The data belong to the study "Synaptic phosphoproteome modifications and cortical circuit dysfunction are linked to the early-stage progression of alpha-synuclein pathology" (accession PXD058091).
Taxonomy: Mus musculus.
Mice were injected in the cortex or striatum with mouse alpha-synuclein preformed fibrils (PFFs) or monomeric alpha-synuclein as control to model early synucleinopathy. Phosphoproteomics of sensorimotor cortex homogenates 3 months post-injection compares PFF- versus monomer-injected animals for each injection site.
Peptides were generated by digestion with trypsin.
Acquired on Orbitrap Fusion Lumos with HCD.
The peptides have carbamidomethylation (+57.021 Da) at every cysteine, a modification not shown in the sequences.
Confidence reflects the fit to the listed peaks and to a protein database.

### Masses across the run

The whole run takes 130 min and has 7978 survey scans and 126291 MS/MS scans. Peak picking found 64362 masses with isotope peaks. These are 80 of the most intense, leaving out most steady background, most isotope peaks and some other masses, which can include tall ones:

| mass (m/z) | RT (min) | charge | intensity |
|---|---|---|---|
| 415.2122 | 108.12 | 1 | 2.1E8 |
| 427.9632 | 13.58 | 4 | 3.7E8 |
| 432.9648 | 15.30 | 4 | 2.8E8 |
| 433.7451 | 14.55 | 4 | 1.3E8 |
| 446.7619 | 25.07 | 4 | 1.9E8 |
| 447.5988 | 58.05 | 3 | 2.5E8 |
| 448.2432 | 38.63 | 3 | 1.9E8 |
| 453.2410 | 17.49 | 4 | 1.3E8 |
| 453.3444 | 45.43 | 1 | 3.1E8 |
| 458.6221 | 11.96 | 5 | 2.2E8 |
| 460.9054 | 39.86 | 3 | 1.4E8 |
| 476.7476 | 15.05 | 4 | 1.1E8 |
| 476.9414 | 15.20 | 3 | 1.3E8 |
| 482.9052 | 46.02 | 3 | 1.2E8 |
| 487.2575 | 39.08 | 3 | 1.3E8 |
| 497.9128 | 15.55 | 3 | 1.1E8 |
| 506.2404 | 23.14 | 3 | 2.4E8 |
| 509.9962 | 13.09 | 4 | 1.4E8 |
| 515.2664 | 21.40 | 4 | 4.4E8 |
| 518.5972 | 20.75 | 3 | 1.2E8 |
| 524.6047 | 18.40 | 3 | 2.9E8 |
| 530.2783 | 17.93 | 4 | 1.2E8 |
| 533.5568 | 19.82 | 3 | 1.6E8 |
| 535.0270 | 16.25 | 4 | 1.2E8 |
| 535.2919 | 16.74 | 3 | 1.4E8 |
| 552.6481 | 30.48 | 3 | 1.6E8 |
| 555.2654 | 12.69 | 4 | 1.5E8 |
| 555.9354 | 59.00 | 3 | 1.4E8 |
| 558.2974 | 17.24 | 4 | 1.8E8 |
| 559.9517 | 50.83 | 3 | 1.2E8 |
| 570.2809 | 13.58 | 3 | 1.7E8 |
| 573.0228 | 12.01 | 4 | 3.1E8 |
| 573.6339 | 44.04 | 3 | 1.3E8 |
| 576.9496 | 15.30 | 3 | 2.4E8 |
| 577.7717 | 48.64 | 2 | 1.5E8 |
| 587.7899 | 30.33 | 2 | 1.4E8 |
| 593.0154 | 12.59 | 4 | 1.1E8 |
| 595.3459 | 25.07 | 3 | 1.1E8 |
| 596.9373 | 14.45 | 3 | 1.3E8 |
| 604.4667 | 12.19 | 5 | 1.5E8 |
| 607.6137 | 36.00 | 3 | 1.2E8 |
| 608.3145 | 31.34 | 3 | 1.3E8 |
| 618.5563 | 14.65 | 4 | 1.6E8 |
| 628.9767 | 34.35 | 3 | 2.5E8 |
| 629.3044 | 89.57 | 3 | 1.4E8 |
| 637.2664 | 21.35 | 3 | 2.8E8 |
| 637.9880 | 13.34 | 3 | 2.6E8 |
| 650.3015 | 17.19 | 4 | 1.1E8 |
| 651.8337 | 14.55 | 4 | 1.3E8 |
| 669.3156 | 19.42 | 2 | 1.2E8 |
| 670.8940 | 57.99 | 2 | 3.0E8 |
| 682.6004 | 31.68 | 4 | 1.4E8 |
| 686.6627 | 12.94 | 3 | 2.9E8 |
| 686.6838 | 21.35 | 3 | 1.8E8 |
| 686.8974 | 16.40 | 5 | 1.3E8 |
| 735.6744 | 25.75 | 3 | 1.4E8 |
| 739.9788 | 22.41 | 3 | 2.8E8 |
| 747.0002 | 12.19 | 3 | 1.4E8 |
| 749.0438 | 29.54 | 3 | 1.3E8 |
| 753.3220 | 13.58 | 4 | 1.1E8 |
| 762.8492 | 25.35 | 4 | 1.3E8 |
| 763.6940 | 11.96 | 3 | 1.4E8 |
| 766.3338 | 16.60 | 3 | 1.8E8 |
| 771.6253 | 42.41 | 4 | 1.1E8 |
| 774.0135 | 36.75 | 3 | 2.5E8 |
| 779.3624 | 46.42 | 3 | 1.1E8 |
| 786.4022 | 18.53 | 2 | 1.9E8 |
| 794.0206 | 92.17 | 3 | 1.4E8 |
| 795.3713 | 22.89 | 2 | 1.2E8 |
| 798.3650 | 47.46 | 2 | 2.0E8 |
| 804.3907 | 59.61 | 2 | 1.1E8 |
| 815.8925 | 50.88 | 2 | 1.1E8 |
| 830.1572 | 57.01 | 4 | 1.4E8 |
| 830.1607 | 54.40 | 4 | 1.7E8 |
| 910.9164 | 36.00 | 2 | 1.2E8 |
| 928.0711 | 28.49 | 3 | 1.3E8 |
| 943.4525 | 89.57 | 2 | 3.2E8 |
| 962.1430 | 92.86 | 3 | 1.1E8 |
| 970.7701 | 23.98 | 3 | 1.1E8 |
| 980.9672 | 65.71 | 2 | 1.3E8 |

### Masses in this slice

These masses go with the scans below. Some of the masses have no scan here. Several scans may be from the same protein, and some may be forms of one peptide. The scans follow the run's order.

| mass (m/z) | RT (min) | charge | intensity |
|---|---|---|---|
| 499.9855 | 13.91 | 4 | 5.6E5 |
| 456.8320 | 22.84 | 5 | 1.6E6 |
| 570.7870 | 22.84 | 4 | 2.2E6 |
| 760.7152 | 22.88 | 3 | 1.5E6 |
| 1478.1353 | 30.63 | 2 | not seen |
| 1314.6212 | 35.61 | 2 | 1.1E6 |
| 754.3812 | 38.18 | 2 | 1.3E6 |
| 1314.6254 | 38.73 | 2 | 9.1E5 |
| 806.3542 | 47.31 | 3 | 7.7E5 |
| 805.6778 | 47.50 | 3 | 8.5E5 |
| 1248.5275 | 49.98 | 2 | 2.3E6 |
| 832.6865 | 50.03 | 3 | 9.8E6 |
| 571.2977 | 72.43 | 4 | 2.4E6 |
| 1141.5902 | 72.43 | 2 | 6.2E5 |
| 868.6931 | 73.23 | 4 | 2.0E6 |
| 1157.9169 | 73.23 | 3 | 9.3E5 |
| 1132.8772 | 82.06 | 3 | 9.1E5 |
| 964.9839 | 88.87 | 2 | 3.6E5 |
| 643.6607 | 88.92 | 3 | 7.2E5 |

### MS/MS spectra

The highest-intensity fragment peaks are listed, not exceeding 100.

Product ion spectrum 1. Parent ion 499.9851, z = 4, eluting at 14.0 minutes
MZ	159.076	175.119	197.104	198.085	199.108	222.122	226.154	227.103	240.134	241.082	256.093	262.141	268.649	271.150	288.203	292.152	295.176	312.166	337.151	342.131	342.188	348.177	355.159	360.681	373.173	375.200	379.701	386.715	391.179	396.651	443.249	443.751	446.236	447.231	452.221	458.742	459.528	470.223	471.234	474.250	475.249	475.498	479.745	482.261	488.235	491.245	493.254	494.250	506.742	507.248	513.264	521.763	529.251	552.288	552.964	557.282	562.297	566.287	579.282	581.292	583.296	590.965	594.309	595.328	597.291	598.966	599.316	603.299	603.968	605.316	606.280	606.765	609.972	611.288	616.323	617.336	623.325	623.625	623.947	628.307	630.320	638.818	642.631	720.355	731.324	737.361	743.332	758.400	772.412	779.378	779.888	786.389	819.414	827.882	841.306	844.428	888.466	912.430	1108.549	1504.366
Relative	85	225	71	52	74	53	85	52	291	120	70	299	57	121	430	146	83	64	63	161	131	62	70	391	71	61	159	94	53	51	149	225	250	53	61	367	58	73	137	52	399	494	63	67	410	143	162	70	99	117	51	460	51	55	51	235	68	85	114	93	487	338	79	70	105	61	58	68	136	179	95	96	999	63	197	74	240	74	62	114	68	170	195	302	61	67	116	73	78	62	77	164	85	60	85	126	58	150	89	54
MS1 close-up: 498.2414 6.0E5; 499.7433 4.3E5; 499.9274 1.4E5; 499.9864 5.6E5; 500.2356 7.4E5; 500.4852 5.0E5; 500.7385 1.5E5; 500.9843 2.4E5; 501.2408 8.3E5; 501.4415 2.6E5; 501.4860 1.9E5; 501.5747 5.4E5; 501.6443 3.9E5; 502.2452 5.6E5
Best candidate: AGGRPPSYAGS(ph)PVHHAAER (99%)
Fragment annotation: y5 = 583.296; y10-H3PO4^2+ = 521.763; y6^2+ = 360.681; y8^2+ = 458.742; y6 = 720.355; y4 = 446.236; b7 = 623.325; y11-H3PO4^2+ = 557.282; y1 = 175.119; y18^3+ = 642.631; b7-H2O = 605.316; y12-H3PO4^2+ = 638.818; b8 = 786.389; y9-H3PO4^2+ = 493.254; y5^2+ = 292.152; b4 = 342.188; int. GGR = 271.150; y7 = 819.414; y17^3+ = 623.625; a8 = 758.400; a7 = 595.328; b7^2+ = 312.166; y15-H3PO4^2+ = 779.378; y3 = 375.200; y13^2+ = 731.324; b6^2+ = 268.649

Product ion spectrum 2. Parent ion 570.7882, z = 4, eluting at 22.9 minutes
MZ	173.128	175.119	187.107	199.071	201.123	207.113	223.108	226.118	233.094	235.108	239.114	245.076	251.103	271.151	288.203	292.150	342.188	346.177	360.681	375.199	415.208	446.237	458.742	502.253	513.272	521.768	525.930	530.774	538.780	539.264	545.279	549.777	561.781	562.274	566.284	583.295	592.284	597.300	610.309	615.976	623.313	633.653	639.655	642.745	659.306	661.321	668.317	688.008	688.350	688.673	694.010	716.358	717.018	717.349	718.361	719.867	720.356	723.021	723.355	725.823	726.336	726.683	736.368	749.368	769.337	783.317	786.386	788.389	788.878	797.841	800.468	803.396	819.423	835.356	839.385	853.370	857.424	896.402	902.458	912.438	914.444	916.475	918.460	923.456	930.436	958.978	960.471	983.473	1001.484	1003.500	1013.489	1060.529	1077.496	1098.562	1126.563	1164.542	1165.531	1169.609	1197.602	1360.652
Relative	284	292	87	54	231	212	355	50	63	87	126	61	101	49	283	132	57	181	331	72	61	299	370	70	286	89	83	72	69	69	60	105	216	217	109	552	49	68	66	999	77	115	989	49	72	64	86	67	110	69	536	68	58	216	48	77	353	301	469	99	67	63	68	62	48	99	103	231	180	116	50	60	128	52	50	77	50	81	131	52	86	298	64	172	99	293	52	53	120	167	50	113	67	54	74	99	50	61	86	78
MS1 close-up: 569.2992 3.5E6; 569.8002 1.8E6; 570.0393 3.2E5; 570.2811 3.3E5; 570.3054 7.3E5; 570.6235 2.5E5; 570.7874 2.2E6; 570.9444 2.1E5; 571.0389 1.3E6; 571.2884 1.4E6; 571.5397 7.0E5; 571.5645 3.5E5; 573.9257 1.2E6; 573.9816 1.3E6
Compared with scan 1, the neutral mass is about 283.21 Da heavier. The peaks in common include that scan's y3, y4, y5, y5^2+, y6, y6^2+, y7 and y8^2+.
Best candidate: LSYAGGRPPSYAGSPVHHAAER (99%)
Fragment annotation: y18^3+ = 615.976; y19^3+ = 639.655; y5 = 583.295; y20^3+ = 694.010; y21^3+ isotope = 723.355; y8^2+ = 458.742; int. SY-CO = 223.108; y6 = 720.356; y6^2+ = 360.681; y21^3+ = 723.021; y4 = 446.237; y8 = 916.475; y19^2+ = 958.978; y1 = 175.119; a2 = 173.128; y15^2+ = 788.389; b2 = 201.123; int. YA-CO = 207.113; b3-H2O = 346.177; y18^2+ = 923.456; y9 = 1003.500; y5^2+ = 292.150; y7 = 819.423; y10 = 1060.529; b7-NH3 = 688.350; y11^2+ = 566.284; int. SY = 251.103; y10-H2O^2+ = 521.768; int. YA = 235.108; y15^3+ = 525.930; y3 = 375.199; y10^2+ = 530.774; y9^2+ = 502.253; int. SY-H2O = 233.094; int. AGGR = 342.188; y16-H2O^2+ = 857.424; int. GGR = 271.151

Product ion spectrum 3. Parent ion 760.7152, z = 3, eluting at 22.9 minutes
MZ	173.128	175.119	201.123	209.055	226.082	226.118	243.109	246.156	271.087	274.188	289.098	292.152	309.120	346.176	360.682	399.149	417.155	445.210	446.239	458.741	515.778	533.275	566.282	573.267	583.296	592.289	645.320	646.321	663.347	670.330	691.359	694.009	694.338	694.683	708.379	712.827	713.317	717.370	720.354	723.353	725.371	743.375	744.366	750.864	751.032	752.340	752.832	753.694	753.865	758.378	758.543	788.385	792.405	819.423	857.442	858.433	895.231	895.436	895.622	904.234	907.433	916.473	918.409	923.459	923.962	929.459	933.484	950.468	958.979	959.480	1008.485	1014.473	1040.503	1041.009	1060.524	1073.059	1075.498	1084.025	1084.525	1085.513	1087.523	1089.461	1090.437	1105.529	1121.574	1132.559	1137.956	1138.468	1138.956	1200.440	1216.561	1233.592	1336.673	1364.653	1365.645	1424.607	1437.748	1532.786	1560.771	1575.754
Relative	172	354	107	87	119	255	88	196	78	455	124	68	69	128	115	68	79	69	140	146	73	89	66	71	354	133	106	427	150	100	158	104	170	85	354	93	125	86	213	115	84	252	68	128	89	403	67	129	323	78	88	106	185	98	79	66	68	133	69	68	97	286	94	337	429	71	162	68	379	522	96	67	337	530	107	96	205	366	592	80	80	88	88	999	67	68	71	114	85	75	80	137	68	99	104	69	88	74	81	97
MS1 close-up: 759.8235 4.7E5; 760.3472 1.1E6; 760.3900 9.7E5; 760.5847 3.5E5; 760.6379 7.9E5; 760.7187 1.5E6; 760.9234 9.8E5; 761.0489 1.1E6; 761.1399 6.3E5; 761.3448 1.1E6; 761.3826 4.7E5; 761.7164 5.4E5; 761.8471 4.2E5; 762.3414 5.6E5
The same neutral mass as scan 2, in a different charge state and at about the same time. Shared peaks include that scan's y8, y8^2+, y10, y11^2+, y15^2+, y18^2+, y19^2+ and y20^3+.
Best candidate: LSYAGGRPPSYAGSPVHHAAER (99%)
Fragment annotation: y21^2+ isotope = 1084.525; y20^2+ isotope = 1041.009; y19^2+ isotope = 959.480; y18^2+ isotope = 923.962; y19^2+ = 958.979; y21^2+ = 1084.025; y5 = 583.296; y1 = 175.119; y18^2+ = 923.459; y20^2+ = 1040.503; y8 = 916.473; y6 = 720.354; y21-NH3^2+ = 1075.498; a2 = 173.128; y20^3+ isotope = 694.338; y8^2+ = 458.741; y4 = 446.239; b3-H2O = 346.176; y6^2+ = 360.682; y10 = 1060.524; b2 = 201.123; y15^2+ = 788.385; y20^3+ = 694.009; b14 isotope = 1365.645; b14 = 1364.653; y7 = 819.423; y15 = 1575.754; b16 = 1560.771; y16-H2O^2+ = 857.442; a16 = 1532.786; int. PPSYAG = 573.267; int. PPSY = 445.210; y5^2+ = 292.152; b11-NH3 = 1132.559; a14 = 1336.673; y19-NH3^2+ = 950.468; y11^2+ = 566.282
Probably mixed in: QCQPTDTVCASVR, 2+, precursor 761.34. Ions: y2 = 274.188; b2 = 289.098; b3 = 417.155; y5 = 592.289; y6 = 691.359; y7 = 792.405; y8 = 907.433; y10 = 1105.529; y11 = 1233.592

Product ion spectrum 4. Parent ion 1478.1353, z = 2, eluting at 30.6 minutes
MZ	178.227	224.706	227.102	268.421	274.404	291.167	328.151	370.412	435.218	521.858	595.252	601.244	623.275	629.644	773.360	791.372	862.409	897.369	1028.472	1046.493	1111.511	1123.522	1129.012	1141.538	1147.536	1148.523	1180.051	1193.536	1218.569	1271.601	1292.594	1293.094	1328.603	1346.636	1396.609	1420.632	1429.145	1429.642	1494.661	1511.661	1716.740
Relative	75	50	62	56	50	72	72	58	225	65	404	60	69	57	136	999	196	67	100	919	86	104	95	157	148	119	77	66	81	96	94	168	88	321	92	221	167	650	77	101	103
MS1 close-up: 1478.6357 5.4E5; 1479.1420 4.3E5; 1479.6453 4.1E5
Best candidate: GSEPETPSEKVEGS(ph)N(deam)GAATPSAPVCGSGSK (90%)
Fragment annotation: y8 = 791.372; y11 = 1046.493; y6 = 595.252; y15 = 1346.636; y5 = 435.218; y9 = 862.409; y27-H3PO4^2+ isotope = 1293.094; prec-H3PO4^2+ = 1429.145; b11 = 1141.538; y12 = 1147.536; y8-H2O = 773.360; b11-H2O = 1123.522; y19-H3PO4 = 1716.740; b15-H3PO4 = 1511.661; y11-H2O = 1028.472; y14-H2O = 1271.601; y24-H3PO4^2+ = 1129.012; y27-H3PO4^2+ = 1292.594; b14-H3PO4 = 1396.609; y13 = 1218.569; y3 = 291.167; int. PET = 328.151; int. EP = 227.102; b6 = 601.244

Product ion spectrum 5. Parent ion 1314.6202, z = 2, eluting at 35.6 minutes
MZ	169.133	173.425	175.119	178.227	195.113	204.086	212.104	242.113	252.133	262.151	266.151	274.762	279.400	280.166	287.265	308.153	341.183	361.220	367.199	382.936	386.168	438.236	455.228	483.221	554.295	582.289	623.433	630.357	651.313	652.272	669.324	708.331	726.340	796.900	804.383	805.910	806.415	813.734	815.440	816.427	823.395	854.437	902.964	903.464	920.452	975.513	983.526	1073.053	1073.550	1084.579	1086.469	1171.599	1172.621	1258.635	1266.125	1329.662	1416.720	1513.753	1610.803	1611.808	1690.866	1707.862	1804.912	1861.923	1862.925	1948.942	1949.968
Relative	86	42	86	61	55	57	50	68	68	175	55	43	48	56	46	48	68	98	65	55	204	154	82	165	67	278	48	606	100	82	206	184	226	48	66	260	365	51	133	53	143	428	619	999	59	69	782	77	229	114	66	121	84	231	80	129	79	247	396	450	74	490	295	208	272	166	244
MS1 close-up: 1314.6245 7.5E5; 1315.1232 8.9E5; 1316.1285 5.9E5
Best candidate: SSGAT(ph)PVSGPPPPSASSTPAGQPTAVSR (65%); or S(ph)SGATPVSGPPPPSASSTPAGQPTAVSR (30%); or SS(ph)GATPVSGPPPPSASSTPAGQPTAVSR (5%)
The site of the modification is ambiguous.
Fragment annotation under the best match: y19^2+ isotope = 903.464; y10 = 983.526; y19^2+ = 902.964; y6 = 630.357; y18 = 1707.862; y17 isotope = 1611.808; y18^2+ = 854.437; y17 = 1610.803; y17^2+ isotope = 806.415; y19 = 1804.912; b7-H3PO4 = 582.289; y20 isotope = 1862.925; y17^2+ = 805.910; y16 = 1513.753; y13 = 1258.635; b9-H3PO4 = 726.340; y20 = 1861.923; b8-H3PO4 = 669.324; b5-H3PO4 = 386.168; y2 = 262.151; y21 = 1948.942; b6-H3PO4 = 483.221; int. PVSGP = 438.236; b10-H3PO4 = 823.395; y8 = 815.440; y14 = 1329.662; y12 = 1171.599; y11 = 1084.579; y3 = 361.220; y1 = 175.119; y15 = 1416.720; y23^2+ = 1073.053; y18-NH3 = 1690.866; int. SGP = 242.113; int. GPP = 252.133; int. PVSG = 341.183; b11-H3PO4 = 920.452; int. PP = 195.113; y17-H2O^2+ = 796.900

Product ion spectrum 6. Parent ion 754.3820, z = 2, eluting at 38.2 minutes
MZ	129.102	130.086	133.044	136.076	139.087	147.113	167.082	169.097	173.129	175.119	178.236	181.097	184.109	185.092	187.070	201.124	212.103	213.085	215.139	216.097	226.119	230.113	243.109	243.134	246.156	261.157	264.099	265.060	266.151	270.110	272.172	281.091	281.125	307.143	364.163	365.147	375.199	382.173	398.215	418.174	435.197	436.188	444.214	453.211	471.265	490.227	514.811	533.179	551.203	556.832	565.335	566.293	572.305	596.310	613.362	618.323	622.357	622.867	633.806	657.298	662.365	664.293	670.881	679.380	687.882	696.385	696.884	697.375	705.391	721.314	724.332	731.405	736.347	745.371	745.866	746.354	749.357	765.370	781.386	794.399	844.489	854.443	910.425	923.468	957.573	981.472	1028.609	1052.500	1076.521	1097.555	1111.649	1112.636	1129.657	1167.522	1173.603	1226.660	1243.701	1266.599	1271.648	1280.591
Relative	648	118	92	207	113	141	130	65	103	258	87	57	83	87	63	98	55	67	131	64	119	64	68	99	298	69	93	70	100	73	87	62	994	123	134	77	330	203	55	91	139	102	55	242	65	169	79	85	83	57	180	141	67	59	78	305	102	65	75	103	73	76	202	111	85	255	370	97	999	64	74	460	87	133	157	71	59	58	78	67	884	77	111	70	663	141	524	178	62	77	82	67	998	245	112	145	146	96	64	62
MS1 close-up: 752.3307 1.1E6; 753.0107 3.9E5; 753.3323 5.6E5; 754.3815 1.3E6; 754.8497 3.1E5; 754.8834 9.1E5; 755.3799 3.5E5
Best candidate: S(ph)PNTAILIKDEAR (99%)
Fragment annotation: prec-H3PO4^2+ = 705.391; y10 = 1129.657; b3-H3PO4 = 281.125; y7 = 844.489; y8 = 957.573; y9 = 1028.609; y6 = 731.405; y3 = 375.199; y5 = 618.323; y2 = 246.156; y1 = 175.119; b5-H3PO4 = 453.211; b4-H3PO4 = 382.173; y12^2+ = 670.881; y10^2+ = 565.335; y4 = 490.227; prec-NH3^2+ = 745.866; y11 = 1243.701; b6-H3PO4 = 566.293; prec-H2O^2+ = 745.371; b2-H3PO4 = 167.082; b7-H3PO4 = 679.380; y11^2+ = 622.357; b5-H2O = 533.179; int. PN-CO = 184.109; y10-H2O = 1111.649; y9^2+ = 514.811; y12-NH3^2+ = 662.365; b2 = 265.060; y10-NH3 = 1112.636; int. NT = 216.097; int. PN = 212.103

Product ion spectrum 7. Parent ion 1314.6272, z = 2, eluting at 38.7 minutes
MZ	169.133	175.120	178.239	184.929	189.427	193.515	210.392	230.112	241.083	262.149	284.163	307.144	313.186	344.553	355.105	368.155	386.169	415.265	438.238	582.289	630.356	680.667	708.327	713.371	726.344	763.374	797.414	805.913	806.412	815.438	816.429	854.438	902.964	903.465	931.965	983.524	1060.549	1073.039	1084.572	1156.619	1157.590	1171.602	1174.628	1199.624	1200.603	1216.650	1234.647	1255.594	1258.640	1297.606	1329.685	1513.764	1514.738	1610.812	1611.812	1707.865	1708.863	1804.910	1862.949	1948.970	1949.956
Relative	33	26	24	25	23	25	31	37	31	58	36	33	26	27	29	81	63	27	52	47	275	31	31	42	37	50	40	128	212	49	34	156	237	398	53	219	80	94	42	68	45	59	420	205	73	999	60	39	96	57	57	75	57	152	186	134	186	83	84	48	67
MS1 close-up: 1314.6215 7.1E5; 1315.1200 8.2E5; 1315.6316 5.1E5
Best candidate: SSGAT(ph)PVSGPPPPSASSTPAGQPTAVSR (55%); or S(ph)SGATPVSGPPPPSASSTPAGQPTAVSR (35%); or SS(ph)GATPVSGPPPPSASSTPAGQPTAVSR (5%)
The site of the modification is ambiguous.
Fragment annotation under the best match: y19^2+ isotope = 903.465; y6 = 630.356; y19^2+ = 902.964; y10 = 983.524; y17^2+ isotope = 806.412; y18 isotope = 1708.863; y17 isotope = 1611.812; y18^2+ = 854.438; y17 = 1610.812; y18 = 1707.865; y17^2+ = 805.913; y13 = 1258.640; y23^2+ = 1073.039; y19 = 1804.910; y16 = 1513.764; b5-H3PO4 = 386.169; y12 = 1171.602; y2 = 262.149; y14 = 1329.685; y8 = 815.438; y21 = 1948.970; b7-H3PO4 = 582.289; y11 = 1084.572; b9-H3PO4 = 726.344; y1 = 175.120

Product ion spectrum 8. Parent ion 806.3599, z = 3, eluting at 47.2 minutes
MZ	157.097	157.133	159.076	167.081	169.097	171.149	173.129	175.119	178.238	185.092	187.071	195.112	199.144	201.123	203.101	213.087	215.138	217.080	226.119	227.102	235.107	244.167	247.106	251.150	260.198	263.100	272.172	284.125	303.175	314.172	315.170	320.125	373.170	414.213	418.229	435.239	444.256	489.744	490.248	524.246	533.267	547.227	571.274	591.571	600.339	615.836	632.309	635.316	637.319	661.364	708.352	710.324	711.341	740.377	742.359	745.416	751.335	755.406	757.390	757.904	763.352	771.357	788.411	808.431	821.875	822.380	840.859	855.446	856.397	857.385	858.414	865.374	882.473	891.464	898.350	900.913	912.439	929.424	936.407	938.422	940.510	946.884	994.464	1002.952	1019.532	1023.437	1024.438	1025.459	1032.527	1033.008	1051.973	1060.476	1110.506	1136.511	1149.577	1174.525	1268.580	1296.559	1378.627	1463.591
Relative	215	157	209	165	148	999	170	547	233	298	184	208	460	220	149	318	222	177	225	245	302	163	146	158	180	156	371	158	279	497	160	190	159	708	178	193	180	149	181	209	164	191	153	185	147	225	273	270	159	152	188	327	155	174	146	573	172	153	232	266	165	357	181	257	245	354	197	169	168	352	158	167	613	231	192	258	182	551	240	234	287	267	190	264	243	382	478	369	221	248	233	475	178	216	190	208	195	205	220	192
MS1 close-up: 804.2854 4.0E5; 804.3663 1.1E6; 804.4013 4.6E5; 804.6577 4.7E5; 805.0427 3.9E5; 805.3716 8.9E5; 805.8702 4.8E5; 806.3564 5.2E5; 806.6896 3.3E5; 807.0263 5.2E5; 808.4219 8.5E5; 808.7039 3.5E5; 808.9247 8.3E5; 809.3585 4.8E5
Best candidate: GEPDPERSSPPMLSADDAEYPR as its M+1 isotope (90%)
Fragment annotation: y1 = 175.119; y9 isotope = 1024.438; y9 = 1023.437; y2 = 272.172; y5 = 635.316; y8 = 936.407; y10 = 1136.511; a2 = 159.076; y3 = 435.239; b2 = 187.071; y7 = 865.374; b3 = 284.125

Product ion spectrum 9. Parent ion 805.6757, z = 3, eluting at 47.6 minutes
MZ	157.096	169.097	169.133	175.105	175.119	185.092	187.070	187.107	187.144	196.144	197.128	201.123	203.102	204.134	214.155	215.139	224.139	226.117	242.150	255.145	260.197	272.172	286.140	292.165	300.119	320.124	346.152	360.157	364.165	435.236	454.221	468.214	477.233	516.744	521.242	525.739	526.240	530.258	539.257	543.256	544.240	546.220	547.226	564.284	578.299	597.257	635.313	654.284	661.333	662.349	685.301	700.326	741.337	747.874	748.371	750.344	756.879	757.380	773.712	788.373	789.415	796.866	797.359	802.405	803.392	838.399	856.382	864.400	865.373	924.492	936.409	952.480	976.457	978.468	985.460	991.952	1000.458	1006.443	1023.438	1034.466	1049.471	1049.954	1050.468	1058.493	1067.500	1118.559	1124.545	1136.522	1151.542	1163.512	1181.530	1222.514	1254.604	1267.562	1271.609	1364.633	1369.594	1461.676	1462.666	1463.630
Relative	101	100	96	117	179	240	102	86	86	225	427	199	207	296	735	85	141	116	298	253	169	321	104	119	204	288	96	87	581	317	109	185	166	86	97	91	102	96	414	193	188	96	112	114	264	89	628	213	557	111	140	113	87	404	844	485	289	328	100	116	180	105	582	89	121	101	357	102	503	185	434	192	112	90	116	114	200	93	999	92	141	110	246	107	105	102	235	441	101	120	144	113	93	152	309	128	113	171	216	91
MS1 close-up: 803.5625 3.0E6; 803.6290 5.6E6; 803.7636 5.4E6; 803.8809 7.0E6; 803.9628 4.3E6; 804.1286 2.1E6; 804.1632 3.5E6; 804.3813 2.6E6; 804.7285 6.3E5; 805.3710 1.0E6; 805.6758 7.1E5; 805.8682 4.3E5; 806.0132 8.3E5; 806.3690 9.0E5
Best candidate: SPDPERSS(ph)PPM(ox)LSADDAEYPR as its M+2 isotope (80%); or SPDPERS(ph)SPPM(ox)LSADDAEYPR as its M+2 isotope (15%)
The site of the modification is ambiguous.
Fragment annotation under the best match: y9 = 1023.438; y5 = 635.313; y7 = 865.373; y6 = 750.344; y10 = 1136.522; y8 = 936.409; y2 = 272.172; y3 = 435.236; y2-NH3 = 255.145; b2 = 185.092; b3 = 300.119; b9-H3PO4^2+ = 468.214; y1 = 175.119; y4 = 564.284; a2 = 157.096; b10-H3PO4^2+ = 516.744

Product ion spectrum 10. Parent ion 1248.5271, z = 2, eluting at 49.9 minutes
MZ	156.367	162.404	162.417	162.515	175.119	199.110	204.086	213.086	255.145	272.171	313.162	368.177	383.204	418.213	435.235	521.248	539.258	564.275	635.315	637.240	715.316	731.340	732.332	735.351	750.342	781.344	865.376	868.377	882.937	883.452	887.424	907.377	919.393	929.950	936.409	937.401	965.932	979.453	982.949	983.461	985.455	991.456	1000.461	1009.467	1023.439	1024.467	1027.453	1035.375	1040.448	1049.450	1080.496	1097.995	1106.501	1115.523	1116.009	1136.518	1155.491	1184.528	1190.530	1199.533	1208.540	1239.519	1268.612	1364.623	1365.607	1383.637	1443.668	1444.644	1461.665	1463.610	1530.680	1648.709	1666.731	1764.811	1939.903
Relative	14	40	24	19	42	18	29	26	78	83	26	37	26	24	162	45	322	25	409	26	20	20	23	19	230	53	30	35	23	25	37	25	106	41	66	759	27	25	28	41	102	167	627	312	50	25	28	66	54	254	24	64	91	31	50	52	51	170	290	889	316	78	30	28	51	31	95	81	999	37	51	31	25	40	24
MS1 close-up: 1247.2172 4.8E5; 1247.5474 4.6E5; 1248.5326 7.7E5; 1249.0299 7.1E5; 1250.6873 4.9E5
Best candidate: GEPDPERSS(ph)PPMLSADDAEYPR (99%)
Fragment annotation: y13 = 1461.665; prec-H3PO4^2+ = 1199.533; b9-H3PO4 = 937.401; y18-H3PO4^2+ = 1000.461; y5 = 635.315; y18^2+ = 1049.450; y6 = 750.342; y3 = 435.235; y8-NH3 = 919.393; y13-H2O = 1443.668; y20-H3PO4^2+ = 1106.501; y2 = 272.171; y13-NH3 = 1444.644; prec-H2O^2+ = 1239.519; y2-NH3 = 255.145; b9 = 1035.375; y8 = 936.409; y18-H2O^2+ = 1040.448; b7 = 781.344; y10 = 1136.518; y14-H3PO4 = 1530.680; y20^2+ = 1155.491; y9 = 1023.439; y1 = 175.119; y16-H3PO4^2+ = 887.424; b8 = 868.377; b16-H3PO4 = 1648.709; y7 = 865.376; y12 = 1364.623; int. PD = 213.086; int. PER = 383.204; y4 = 564.275; y3-NH3 = 418.213; y6-H2O = 732.332; y13^2+ = 731.340

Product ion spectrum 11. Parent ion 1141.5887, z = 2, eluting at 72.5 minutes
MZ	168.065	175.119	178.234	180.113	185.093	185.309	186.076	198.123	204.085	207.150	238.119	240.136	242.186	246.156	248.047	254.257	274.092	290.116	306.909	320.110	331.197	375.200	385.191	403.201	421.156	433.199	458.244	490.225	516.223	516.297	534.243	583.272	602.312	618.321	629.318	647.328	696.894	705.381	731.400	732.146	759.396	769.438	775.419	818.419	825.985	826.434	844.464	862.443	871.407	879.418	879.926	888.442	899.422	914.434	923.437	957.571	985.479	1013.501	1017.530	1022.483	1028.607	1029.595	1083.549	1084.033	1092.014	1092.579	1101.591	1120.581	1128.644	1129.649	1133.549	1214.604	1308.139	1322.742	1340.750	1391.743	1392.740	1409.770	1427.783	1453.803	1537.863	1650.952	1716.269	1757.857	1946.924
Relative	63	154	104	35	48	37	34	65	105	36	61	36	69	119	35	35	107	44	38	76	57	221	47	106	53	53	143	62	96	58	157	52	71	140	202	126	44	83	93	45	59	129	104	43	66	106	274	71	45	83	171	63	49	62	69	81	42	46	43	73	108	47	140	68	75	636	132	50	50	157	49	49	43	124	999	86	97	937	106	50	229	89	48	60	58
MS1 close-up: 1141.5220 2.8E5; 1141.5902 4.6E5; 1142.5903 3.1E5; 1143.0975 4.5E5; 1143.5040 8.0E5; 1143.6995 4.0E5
Compared with scan 6, the neutral mass is about 774.41 Da heavier. The peaks in common include scan 6's y2, y3, y4, y5, y6, y8, y9 and y10.
Best candidate: LTMGMLKS(ph)PNTAILIKDEAR (98%)
Fragment annotation: y12 = 1340.750; y13-H3PO4 = 1409.770; prec-H3PO4^2+ = 1092.579; y14-H3PO4 = 1537.863; y3 = 375.200; b6-H2O = 629.318; b5 = 534.243; y10 = 1129.649; y1 = 175.119; y5 = 618.321; y14-H3PO4^2+ = 769.438; b6 = 647.328; y12-H2O = 1322.742; y2 = 246.156; y9 = 1028.607; b4 = 403.201; b7 = 775.419; b5-H2O = 516.223; y6 = 731.400; y15-H3PO4 = 1650.952; y13-H3PO4^2+ = 705.381; y8 = 957.571; int. MGM = 320.110; int. LK = 242.186; y15-H3PO4^2+ = 825.985; y4 = 490.225; int. TMGM = 421.156; b14-H3PO4 = 1453.803; b4-H2O = 385.191; int. TMG = 290.116; y14^2+ = 818.419

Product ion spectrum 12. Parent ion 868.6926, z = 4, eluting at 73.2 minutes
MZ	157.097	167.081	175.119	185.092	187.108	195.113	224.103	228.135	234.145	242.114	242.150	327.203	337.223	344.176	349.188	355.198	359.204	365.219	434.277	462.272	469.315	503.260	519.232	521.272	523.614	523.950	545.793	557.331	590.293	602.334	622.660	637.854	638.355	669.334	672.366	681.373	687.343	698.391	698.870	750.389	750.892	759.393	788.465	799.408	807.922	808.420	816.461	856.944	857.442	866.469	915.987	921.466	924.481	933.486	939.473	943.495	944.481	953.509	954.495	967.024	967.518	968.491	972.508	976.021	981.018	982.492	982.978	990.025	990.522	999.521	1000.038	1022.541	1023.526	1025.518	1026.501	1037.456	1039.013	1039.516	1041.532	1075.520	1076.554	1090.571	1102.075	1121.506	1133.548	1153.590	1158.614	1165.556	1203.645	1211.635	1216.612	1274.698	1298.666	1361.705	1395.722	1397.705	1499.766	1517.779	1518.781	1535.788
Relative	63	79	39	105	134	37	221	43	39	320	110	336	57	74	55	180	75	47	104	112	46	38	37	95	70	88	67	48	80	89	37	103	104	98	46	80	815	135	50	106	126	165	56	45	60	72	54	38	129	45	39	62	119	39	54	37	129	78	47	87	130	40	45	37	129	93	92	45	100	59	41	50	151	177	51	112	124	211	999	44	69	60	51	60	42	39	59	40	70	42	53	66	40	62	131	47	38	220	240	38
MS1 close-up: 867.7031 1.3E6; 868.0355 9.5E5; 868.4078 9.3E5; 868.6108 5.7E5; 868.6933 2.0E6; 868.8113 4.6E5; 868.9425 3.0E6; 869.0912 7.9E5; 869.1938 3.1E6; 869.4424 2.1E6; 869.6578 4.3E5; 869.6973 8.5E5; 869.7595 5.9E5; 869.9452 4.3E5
Best candidate: RLNNLSPASHLAS(ph)SSPPPGLPSGLPSGLPSGSPSR (70%); or RLNNLSPASHLASSS(ph)PPPGLPSGLPSGLPSGSPSR (15%); or RLNNLSPASHLASS(ph)SPPPGLPSGLPSGLPSGSPSR (10%)
The site of the modification is ambiguous.
Fragment annotation under the best match: y11 = 1041.532; y7 = 687.343; int. PSG = 242.114; b15-H3PO4 isotope = 1518.781; int. PSG-H2O = 224.103; b15-H3PO4 = 1517.779; b20^2+ isotope = 1039.516; int. GLPS = 355.198; b15-H3PO4^2+ = 759.393; y11-H2O = 1023.526; b6 = 698.391; y15 = 1395.722; y9 = 857.442; y10 = 944.481; b20^2+ = 1039.013; int. PPPGL = 462.272; int. SP = 185.092; b12^2+ isotope = 638.355; b12^2+ = 637.854; b20-H3PO4^2+ isotope = 990.522; y7-H2O = 669.334; y11^2+ = 521.272; b11^2+ = 602.334; y6 = 590.293; b6-NH3 = 681.373; int. SP-H2O = 167.081; b9 = 953.509; y3 = 359.204; y7^2+ = 344.176; b16-H3PO4^2+ isotope = 808.420; b11 = 1203.645; b10^2+ = 545.793; b12 = 1274.698; int. SP-CO = 157.097; b16-H3PO4^2+ = 807.922; b10 = 1090.571; int. PPPG = 349.188; int. PPGL = 365.219; b13-H3PO4^2+ = 672.366; b8 = 866.469; b20-H3PO4^2+ = 990.025; y21^2+ = 972.508; int. LN = 228.135; y13 = 1211.635; y14 = 1298.666; y1 = 175.119; b19-H3PO4^2+ = 933.486; y5 = 503.260; int. PP = 195.113

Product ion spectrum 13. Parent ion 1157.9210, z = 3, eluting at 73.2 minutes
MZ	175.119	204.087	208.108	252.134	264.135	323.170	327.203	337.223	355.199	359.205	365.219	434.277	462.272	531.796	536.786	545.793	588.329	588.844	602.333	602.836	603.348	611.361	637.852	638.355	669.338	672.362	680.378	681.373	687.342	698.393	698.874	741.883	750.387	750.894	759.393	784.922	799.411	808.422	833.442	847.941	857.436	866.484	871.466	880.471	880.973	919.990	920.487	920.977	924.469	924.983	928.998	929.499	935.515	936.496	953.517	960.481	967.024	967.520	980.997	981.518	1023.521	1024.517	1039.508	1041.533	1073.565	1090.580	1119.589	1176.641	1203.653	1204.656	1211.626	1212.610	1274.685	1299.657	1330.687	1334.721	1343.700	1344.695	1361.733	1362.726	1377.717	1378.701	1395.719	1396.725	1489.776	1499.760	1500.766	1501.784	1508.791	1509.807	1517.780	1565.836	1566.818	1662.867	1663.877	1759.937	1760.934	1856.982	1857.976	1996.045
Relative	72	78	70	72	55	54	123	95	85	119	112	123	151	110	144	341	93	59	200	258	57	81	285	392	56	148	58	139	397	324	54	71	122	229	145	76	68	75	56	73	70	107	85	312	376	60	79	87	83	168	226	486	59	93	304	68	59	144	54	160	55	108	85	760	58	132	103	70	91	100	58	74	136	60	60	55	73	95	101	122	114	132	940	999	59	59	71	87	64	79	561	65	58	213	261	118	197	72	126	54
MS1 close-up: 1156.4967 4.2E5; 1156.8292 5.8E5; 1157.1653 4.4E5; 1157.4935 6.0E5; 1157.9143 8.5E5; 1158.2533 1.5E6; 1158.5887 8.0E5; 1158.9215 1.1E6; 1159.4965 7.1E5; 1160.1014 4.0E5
Best candidate: RLNNLSPASHLASSS(ph)PPPGLPSGLPSGLPSGSPSR (65%); or RLNNLSPASHLAS(ph)SSPPPGLPSGLPSGLPSGSPSR (20%); or RLNNLSPASHLASS(ph)SPPPGLPSGLPSGLPSGSPSR (10%)
The site of the modification is ambiguous.
Fragment annotation under the best match: y15 isotope = 1396.725; y15 = 1395.719; y11 = 1041.533; b15-H3PO4 = 1517.780; y20^2+ isotope = 929.499; y7 = 687.342; b12^2+ isotope = 638.355; y19^2+ isotope = 880.973; b10^2+ = 545.793; b6 = 698.393; y19^2+ = 880.471; b9 = 953.517; b12^2+ = 637.852; y18 isotope = 1663.877; b11^2+ isotope = 602.836; y20^2+ = 928.998; y18 = 1662.867; b11^2+ = 602.333; y19 isotope = 1760.934; int. PPPGL = 462.272; b13-H2O^2+ = 672.362; b15-H3PO4^2+ = 759.393; b10-H2O^2+ = 536.786; b13^2+ = 681.373; b12 = 1274.685; b10 = 1090.580; y15-NH3 = 1378.701; y20 isotope = 1857.976; b13 isotope = 1362.726; y3 = 359.205; y19 = 1759.937; y15-H2O = 1377.717; int. PPGL = 365.219; y11-NH3 = 1024.517; b8 = 866.484; b13 = 1361.733; b11 isotope = 1204.656; b13-NH3 = 1344.695; b9-NH3 = 936.496; b11 = 1203.653; y19-H2O^2+ = 871.466; int. GLPS = 355.199; b5 = 611.361; y16 isotope = 1509.807; y20-NH3^2+ = 920.487; b13-H2O = 1343.700; y20 = 1856.982; y5^2+ = 252.134; y1 = 175.119; y9 = 857.436; y17 = 1565.836; y16 = 1508.791; b26-NH3^2+ = 1299.657; y20-H2O^2+ = 919.990; b9-H2O = 935.515; y13 = 1211.626; b10-NH3 = 1073.565; b6-H2O = 680.378; y7-H2O = 669.338; y11-H2O = 1023.521

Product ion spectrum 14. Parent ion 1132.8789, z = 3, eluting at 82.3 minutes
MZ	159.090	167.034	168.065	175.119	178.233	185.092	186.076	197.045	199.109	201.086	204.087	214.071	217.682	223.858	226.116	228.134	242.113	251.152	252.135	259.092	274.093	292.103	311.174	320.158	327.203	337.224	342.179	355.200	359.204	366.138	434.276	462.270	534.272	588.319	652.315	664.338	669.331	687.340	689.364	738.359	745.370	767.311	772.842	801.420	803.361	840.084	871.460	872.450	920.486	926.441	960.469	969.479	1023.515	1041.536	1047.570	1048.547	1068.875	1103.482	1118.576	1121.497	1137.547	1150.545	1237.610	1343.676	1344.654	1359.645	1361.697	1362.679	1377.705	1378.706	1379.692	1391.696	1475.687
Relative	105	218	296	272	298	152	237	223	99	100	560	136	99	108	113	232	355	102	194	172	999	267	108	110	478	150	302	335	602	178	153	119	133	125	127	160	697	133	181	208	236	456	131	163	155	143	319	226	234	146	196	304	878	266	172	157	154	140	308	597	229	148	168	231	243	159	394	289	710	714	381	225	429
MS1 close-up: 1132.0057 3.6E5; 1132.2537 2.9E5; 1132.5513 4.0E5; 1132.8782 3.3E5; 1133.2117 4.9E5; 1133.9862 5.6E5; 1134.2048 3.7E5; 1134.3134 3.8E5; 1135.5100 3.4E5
Best candidate: LNNLS(ph)PASHLASSSPPPGLPSGLPSGLPSGS(ph)PSR as its M+1 isotope (35%); or LNNLSPASHLASSS(ph)PPPGLPSGLPSGLPSGS(ph)PSR as its M+1 isotope (15%); or LNNLSPASHLAS(ph)SSPPPGLPSGLPSGLPSGS(ph)PSR as its M+1 isotope (10%); or LNNLSPASHLASS(ph)SPPPGLPSGLPSGLPSGS(ph)PSR as its M+1 isotope (10%)
The site of the modification is ambiguous.
Fragment annotation under the best match: y11-H3PO4 = 1023.515; y15-H3PO4 isotope = 1378.706; y15-H3PO4 = 1377.705; y7-H3PO4 = 669.331; y3 = 359.204; y11 = 1121.497; y7 = 767.311; y15 = 1475.687; b14-H3PO4 = 1361.697; int. PSG = 242.113; int. GLPS = 355.200; y19-H3PO4^2+ = 871.460; b3 = 342.179; y1 = 175.119; b2 = 228.134; y15^2+ = 738.359; y20-NH3^2+ = 960.469; int. PPG = 252.135; y15-H3PO4^2+ = 689.364; y11-H2O = 1103.482; int. PPPGL = 462.270

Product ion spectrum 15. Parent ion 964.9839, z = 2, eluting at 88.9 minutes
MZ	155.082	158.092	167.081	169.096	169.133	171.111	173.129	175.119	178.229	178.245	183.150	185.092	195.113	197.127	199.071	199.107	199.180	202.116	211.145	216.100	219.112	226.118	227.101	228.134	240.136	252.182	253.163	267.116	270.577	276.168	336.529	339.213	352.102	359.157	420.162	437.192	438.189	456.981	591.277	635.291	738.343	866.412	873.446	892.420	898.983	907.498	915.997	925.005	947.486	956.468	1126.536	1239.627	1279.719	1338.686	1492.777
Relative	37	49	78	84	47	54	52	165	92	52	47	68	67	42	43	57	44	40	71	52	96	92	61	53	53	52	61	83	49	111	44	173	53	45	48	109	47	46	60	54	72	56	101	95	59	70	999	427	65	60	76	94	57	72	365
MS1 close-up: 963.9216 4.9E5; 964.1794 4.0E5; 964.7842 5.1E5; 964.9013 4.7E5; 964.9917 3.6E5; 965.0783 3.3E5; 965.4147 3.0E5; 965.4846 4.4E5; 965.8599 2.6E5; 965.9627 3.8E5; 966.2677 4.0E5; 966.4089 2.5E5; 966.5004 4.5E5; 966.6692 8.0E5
Best candidate: LRS(ph)PGVLFLQFGEETR (99%)
Fragment annotation: prec-H3PO4^2+ = 915.997; y13 = 1492.777; b3-H3PO4 = 339.213; y1 = 175.119; y2 = 276.168; b3 = 437.192; y10 = 1239.627; y9 = 1126.536; y6 = 738.343; b11 = 1338.686; b2-NH3 = 253.163; prec-NH3^2+ = 956.468; b5 = 591.277; y7 = 866.412; b2-H2O = 252.182; y1-NH3 = 158.092; b3-NH3 = 420.162; int. PG = 155.082

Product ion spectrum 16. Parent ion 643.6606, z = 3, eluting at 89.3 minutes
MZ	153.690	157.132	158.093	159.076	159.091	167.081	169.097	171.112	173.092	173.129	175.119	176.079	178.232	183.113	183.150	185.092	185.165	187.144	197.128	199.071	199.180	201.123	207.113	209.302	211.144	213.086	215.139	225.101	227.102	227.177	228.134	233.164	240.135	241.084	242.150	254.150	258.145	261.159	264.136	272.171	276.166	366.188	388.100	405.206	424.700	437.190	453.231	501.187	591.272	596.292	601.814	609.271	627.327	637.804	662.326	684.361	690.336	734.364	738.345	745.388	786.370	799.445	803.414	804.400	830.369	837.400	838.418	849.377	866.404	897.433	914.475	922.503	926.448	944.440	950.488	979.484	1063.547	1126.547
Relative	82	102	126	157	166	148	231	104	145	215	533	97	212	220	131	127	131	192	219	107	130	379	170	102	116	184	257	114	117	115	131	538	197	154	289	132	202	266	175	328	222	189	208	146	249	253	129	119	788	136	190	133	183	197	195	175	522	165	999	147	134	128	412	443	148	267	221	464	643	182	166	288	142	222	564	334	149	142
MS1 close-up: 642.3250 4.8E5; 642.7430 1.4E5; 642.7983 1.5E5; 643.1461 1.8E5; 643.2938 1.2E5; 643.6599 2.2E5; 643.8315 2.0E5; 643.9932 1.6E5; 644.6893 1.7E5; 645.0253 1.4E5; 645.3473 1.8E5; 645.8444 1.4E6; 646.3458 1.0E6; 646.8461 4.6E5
Same neutral mass as scan 15, at another charge and at about the same time. Shared peaks include that scan's b3, b5, y1, y2, y6, y7 and y9.
Best candidate: LRS(ph)PGVLFLQFGEETR (99%)
Fragment annotation: y6 = 738.345; b5 = 591.272; y7 = 866.404; b8 = 950.488; y1 = 175.119; b6 = 690.336; y7-NH3 = 849.377; b7 = 803.414; y8 = 979.484; b3 = 437.190; y7-H2O^2+ = 424.700; y2 = 276.166; y3 = 405.206; y9 = 1126.547; int. PGV = 254.150; y1-NH3 = 158.093

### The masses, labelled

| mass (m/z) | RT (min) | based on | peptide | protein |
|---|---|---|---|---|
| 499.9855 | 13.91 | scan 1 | AGGRPPSYAGS(ph)PVHHAAER | Srcin1 |
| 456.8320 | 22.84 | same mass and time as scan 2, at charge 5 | LSYAGGRPPSYAGSPVHHAAER | Srcin1 |
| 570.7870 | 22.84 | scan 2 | LSYAGGRPPSYAGSPVHHAAER | Srcin1 |
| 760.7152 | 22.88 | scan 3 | LSYAGGRPPSYAGSPVHHAAER | Srcin1 |
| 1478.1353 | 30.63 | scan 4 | GSEPETPSEKVEGS(ph)N(deam)GAATPSAPVCGSGSK | Srcin1 |
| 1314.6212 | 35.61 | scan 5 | SSGAT(ph)PVSGPPPPSASSTPAGQPTAVSR (site uncertain) | Srcin1 |
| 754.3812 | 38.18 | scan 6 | S(ph)PNTAILIKDEAR | Srcin1 |
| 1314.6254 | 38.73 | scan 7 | SSGAT(ph)PVSGPPPPSASSTPAGQPTAVSR (site uncertain) | Srcin1 |
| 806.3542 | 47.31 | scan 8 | GEPDPERSSPPMLSADDAEYPR as its M+1 isotope | Srcin1 |
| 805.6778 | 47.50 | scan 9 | SPDPERSS(ph)PPM(ox)LSADDAEYPR as its M+2 isotope (site uncertain) | a variant or close relative of Srcin1 |
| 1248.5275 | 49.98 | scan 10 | GEPDPERSS(ph)PPMLSADDAEYPR | Srcin1 |
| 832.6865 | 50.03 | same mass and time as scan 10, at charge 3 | GEPDPERSS(ph)PPMLSADDAEYPR | Srcin1 |
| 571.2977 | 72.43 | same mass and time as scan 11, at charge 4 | LTMGMLKS(ph)PNTAILIKDEAR | Srcin1 |
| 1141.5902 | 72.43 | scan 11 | LTMGMLKS(ph)PNTAILIKDEAR | Srcin1 |
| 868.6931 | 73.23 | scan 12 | RLNNLSPASHLAS(ph)SSPPPGLPSGLPSGLPSGSPSR (site uncertain) | Srcin1 |
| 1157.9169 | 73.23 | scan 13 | RLNNLSPASHLASSS(ph)PPPGLPSGLPSGLPSGSPSR (site uncertain) | Srcin1 |
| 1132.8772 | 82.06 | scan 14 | LNNLS(ph)PASHLASSSPPPGLPSGLPSGLPSGS(ph)PSR as its M+1 isotope (only a guess) | Srcin1, if the peptide is right |
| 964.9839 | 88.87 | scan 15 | LRS(ph)PGVLFLQFGEETR | Srcin1 |
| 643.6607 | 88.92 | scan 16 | LRS(ph)PGVLFLQFGEETR | Srcin1 |

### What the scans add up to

- Scans 1, 2, 3, 4, 5, 6, 7, 8, 9, 10, 11, 12, 13, 15 and 16: 10 peptides of SRC kinase signaling inhibitor 1 (Srcin1, Q9QWI6) or of its close relatives. Scan 14 may belong here too.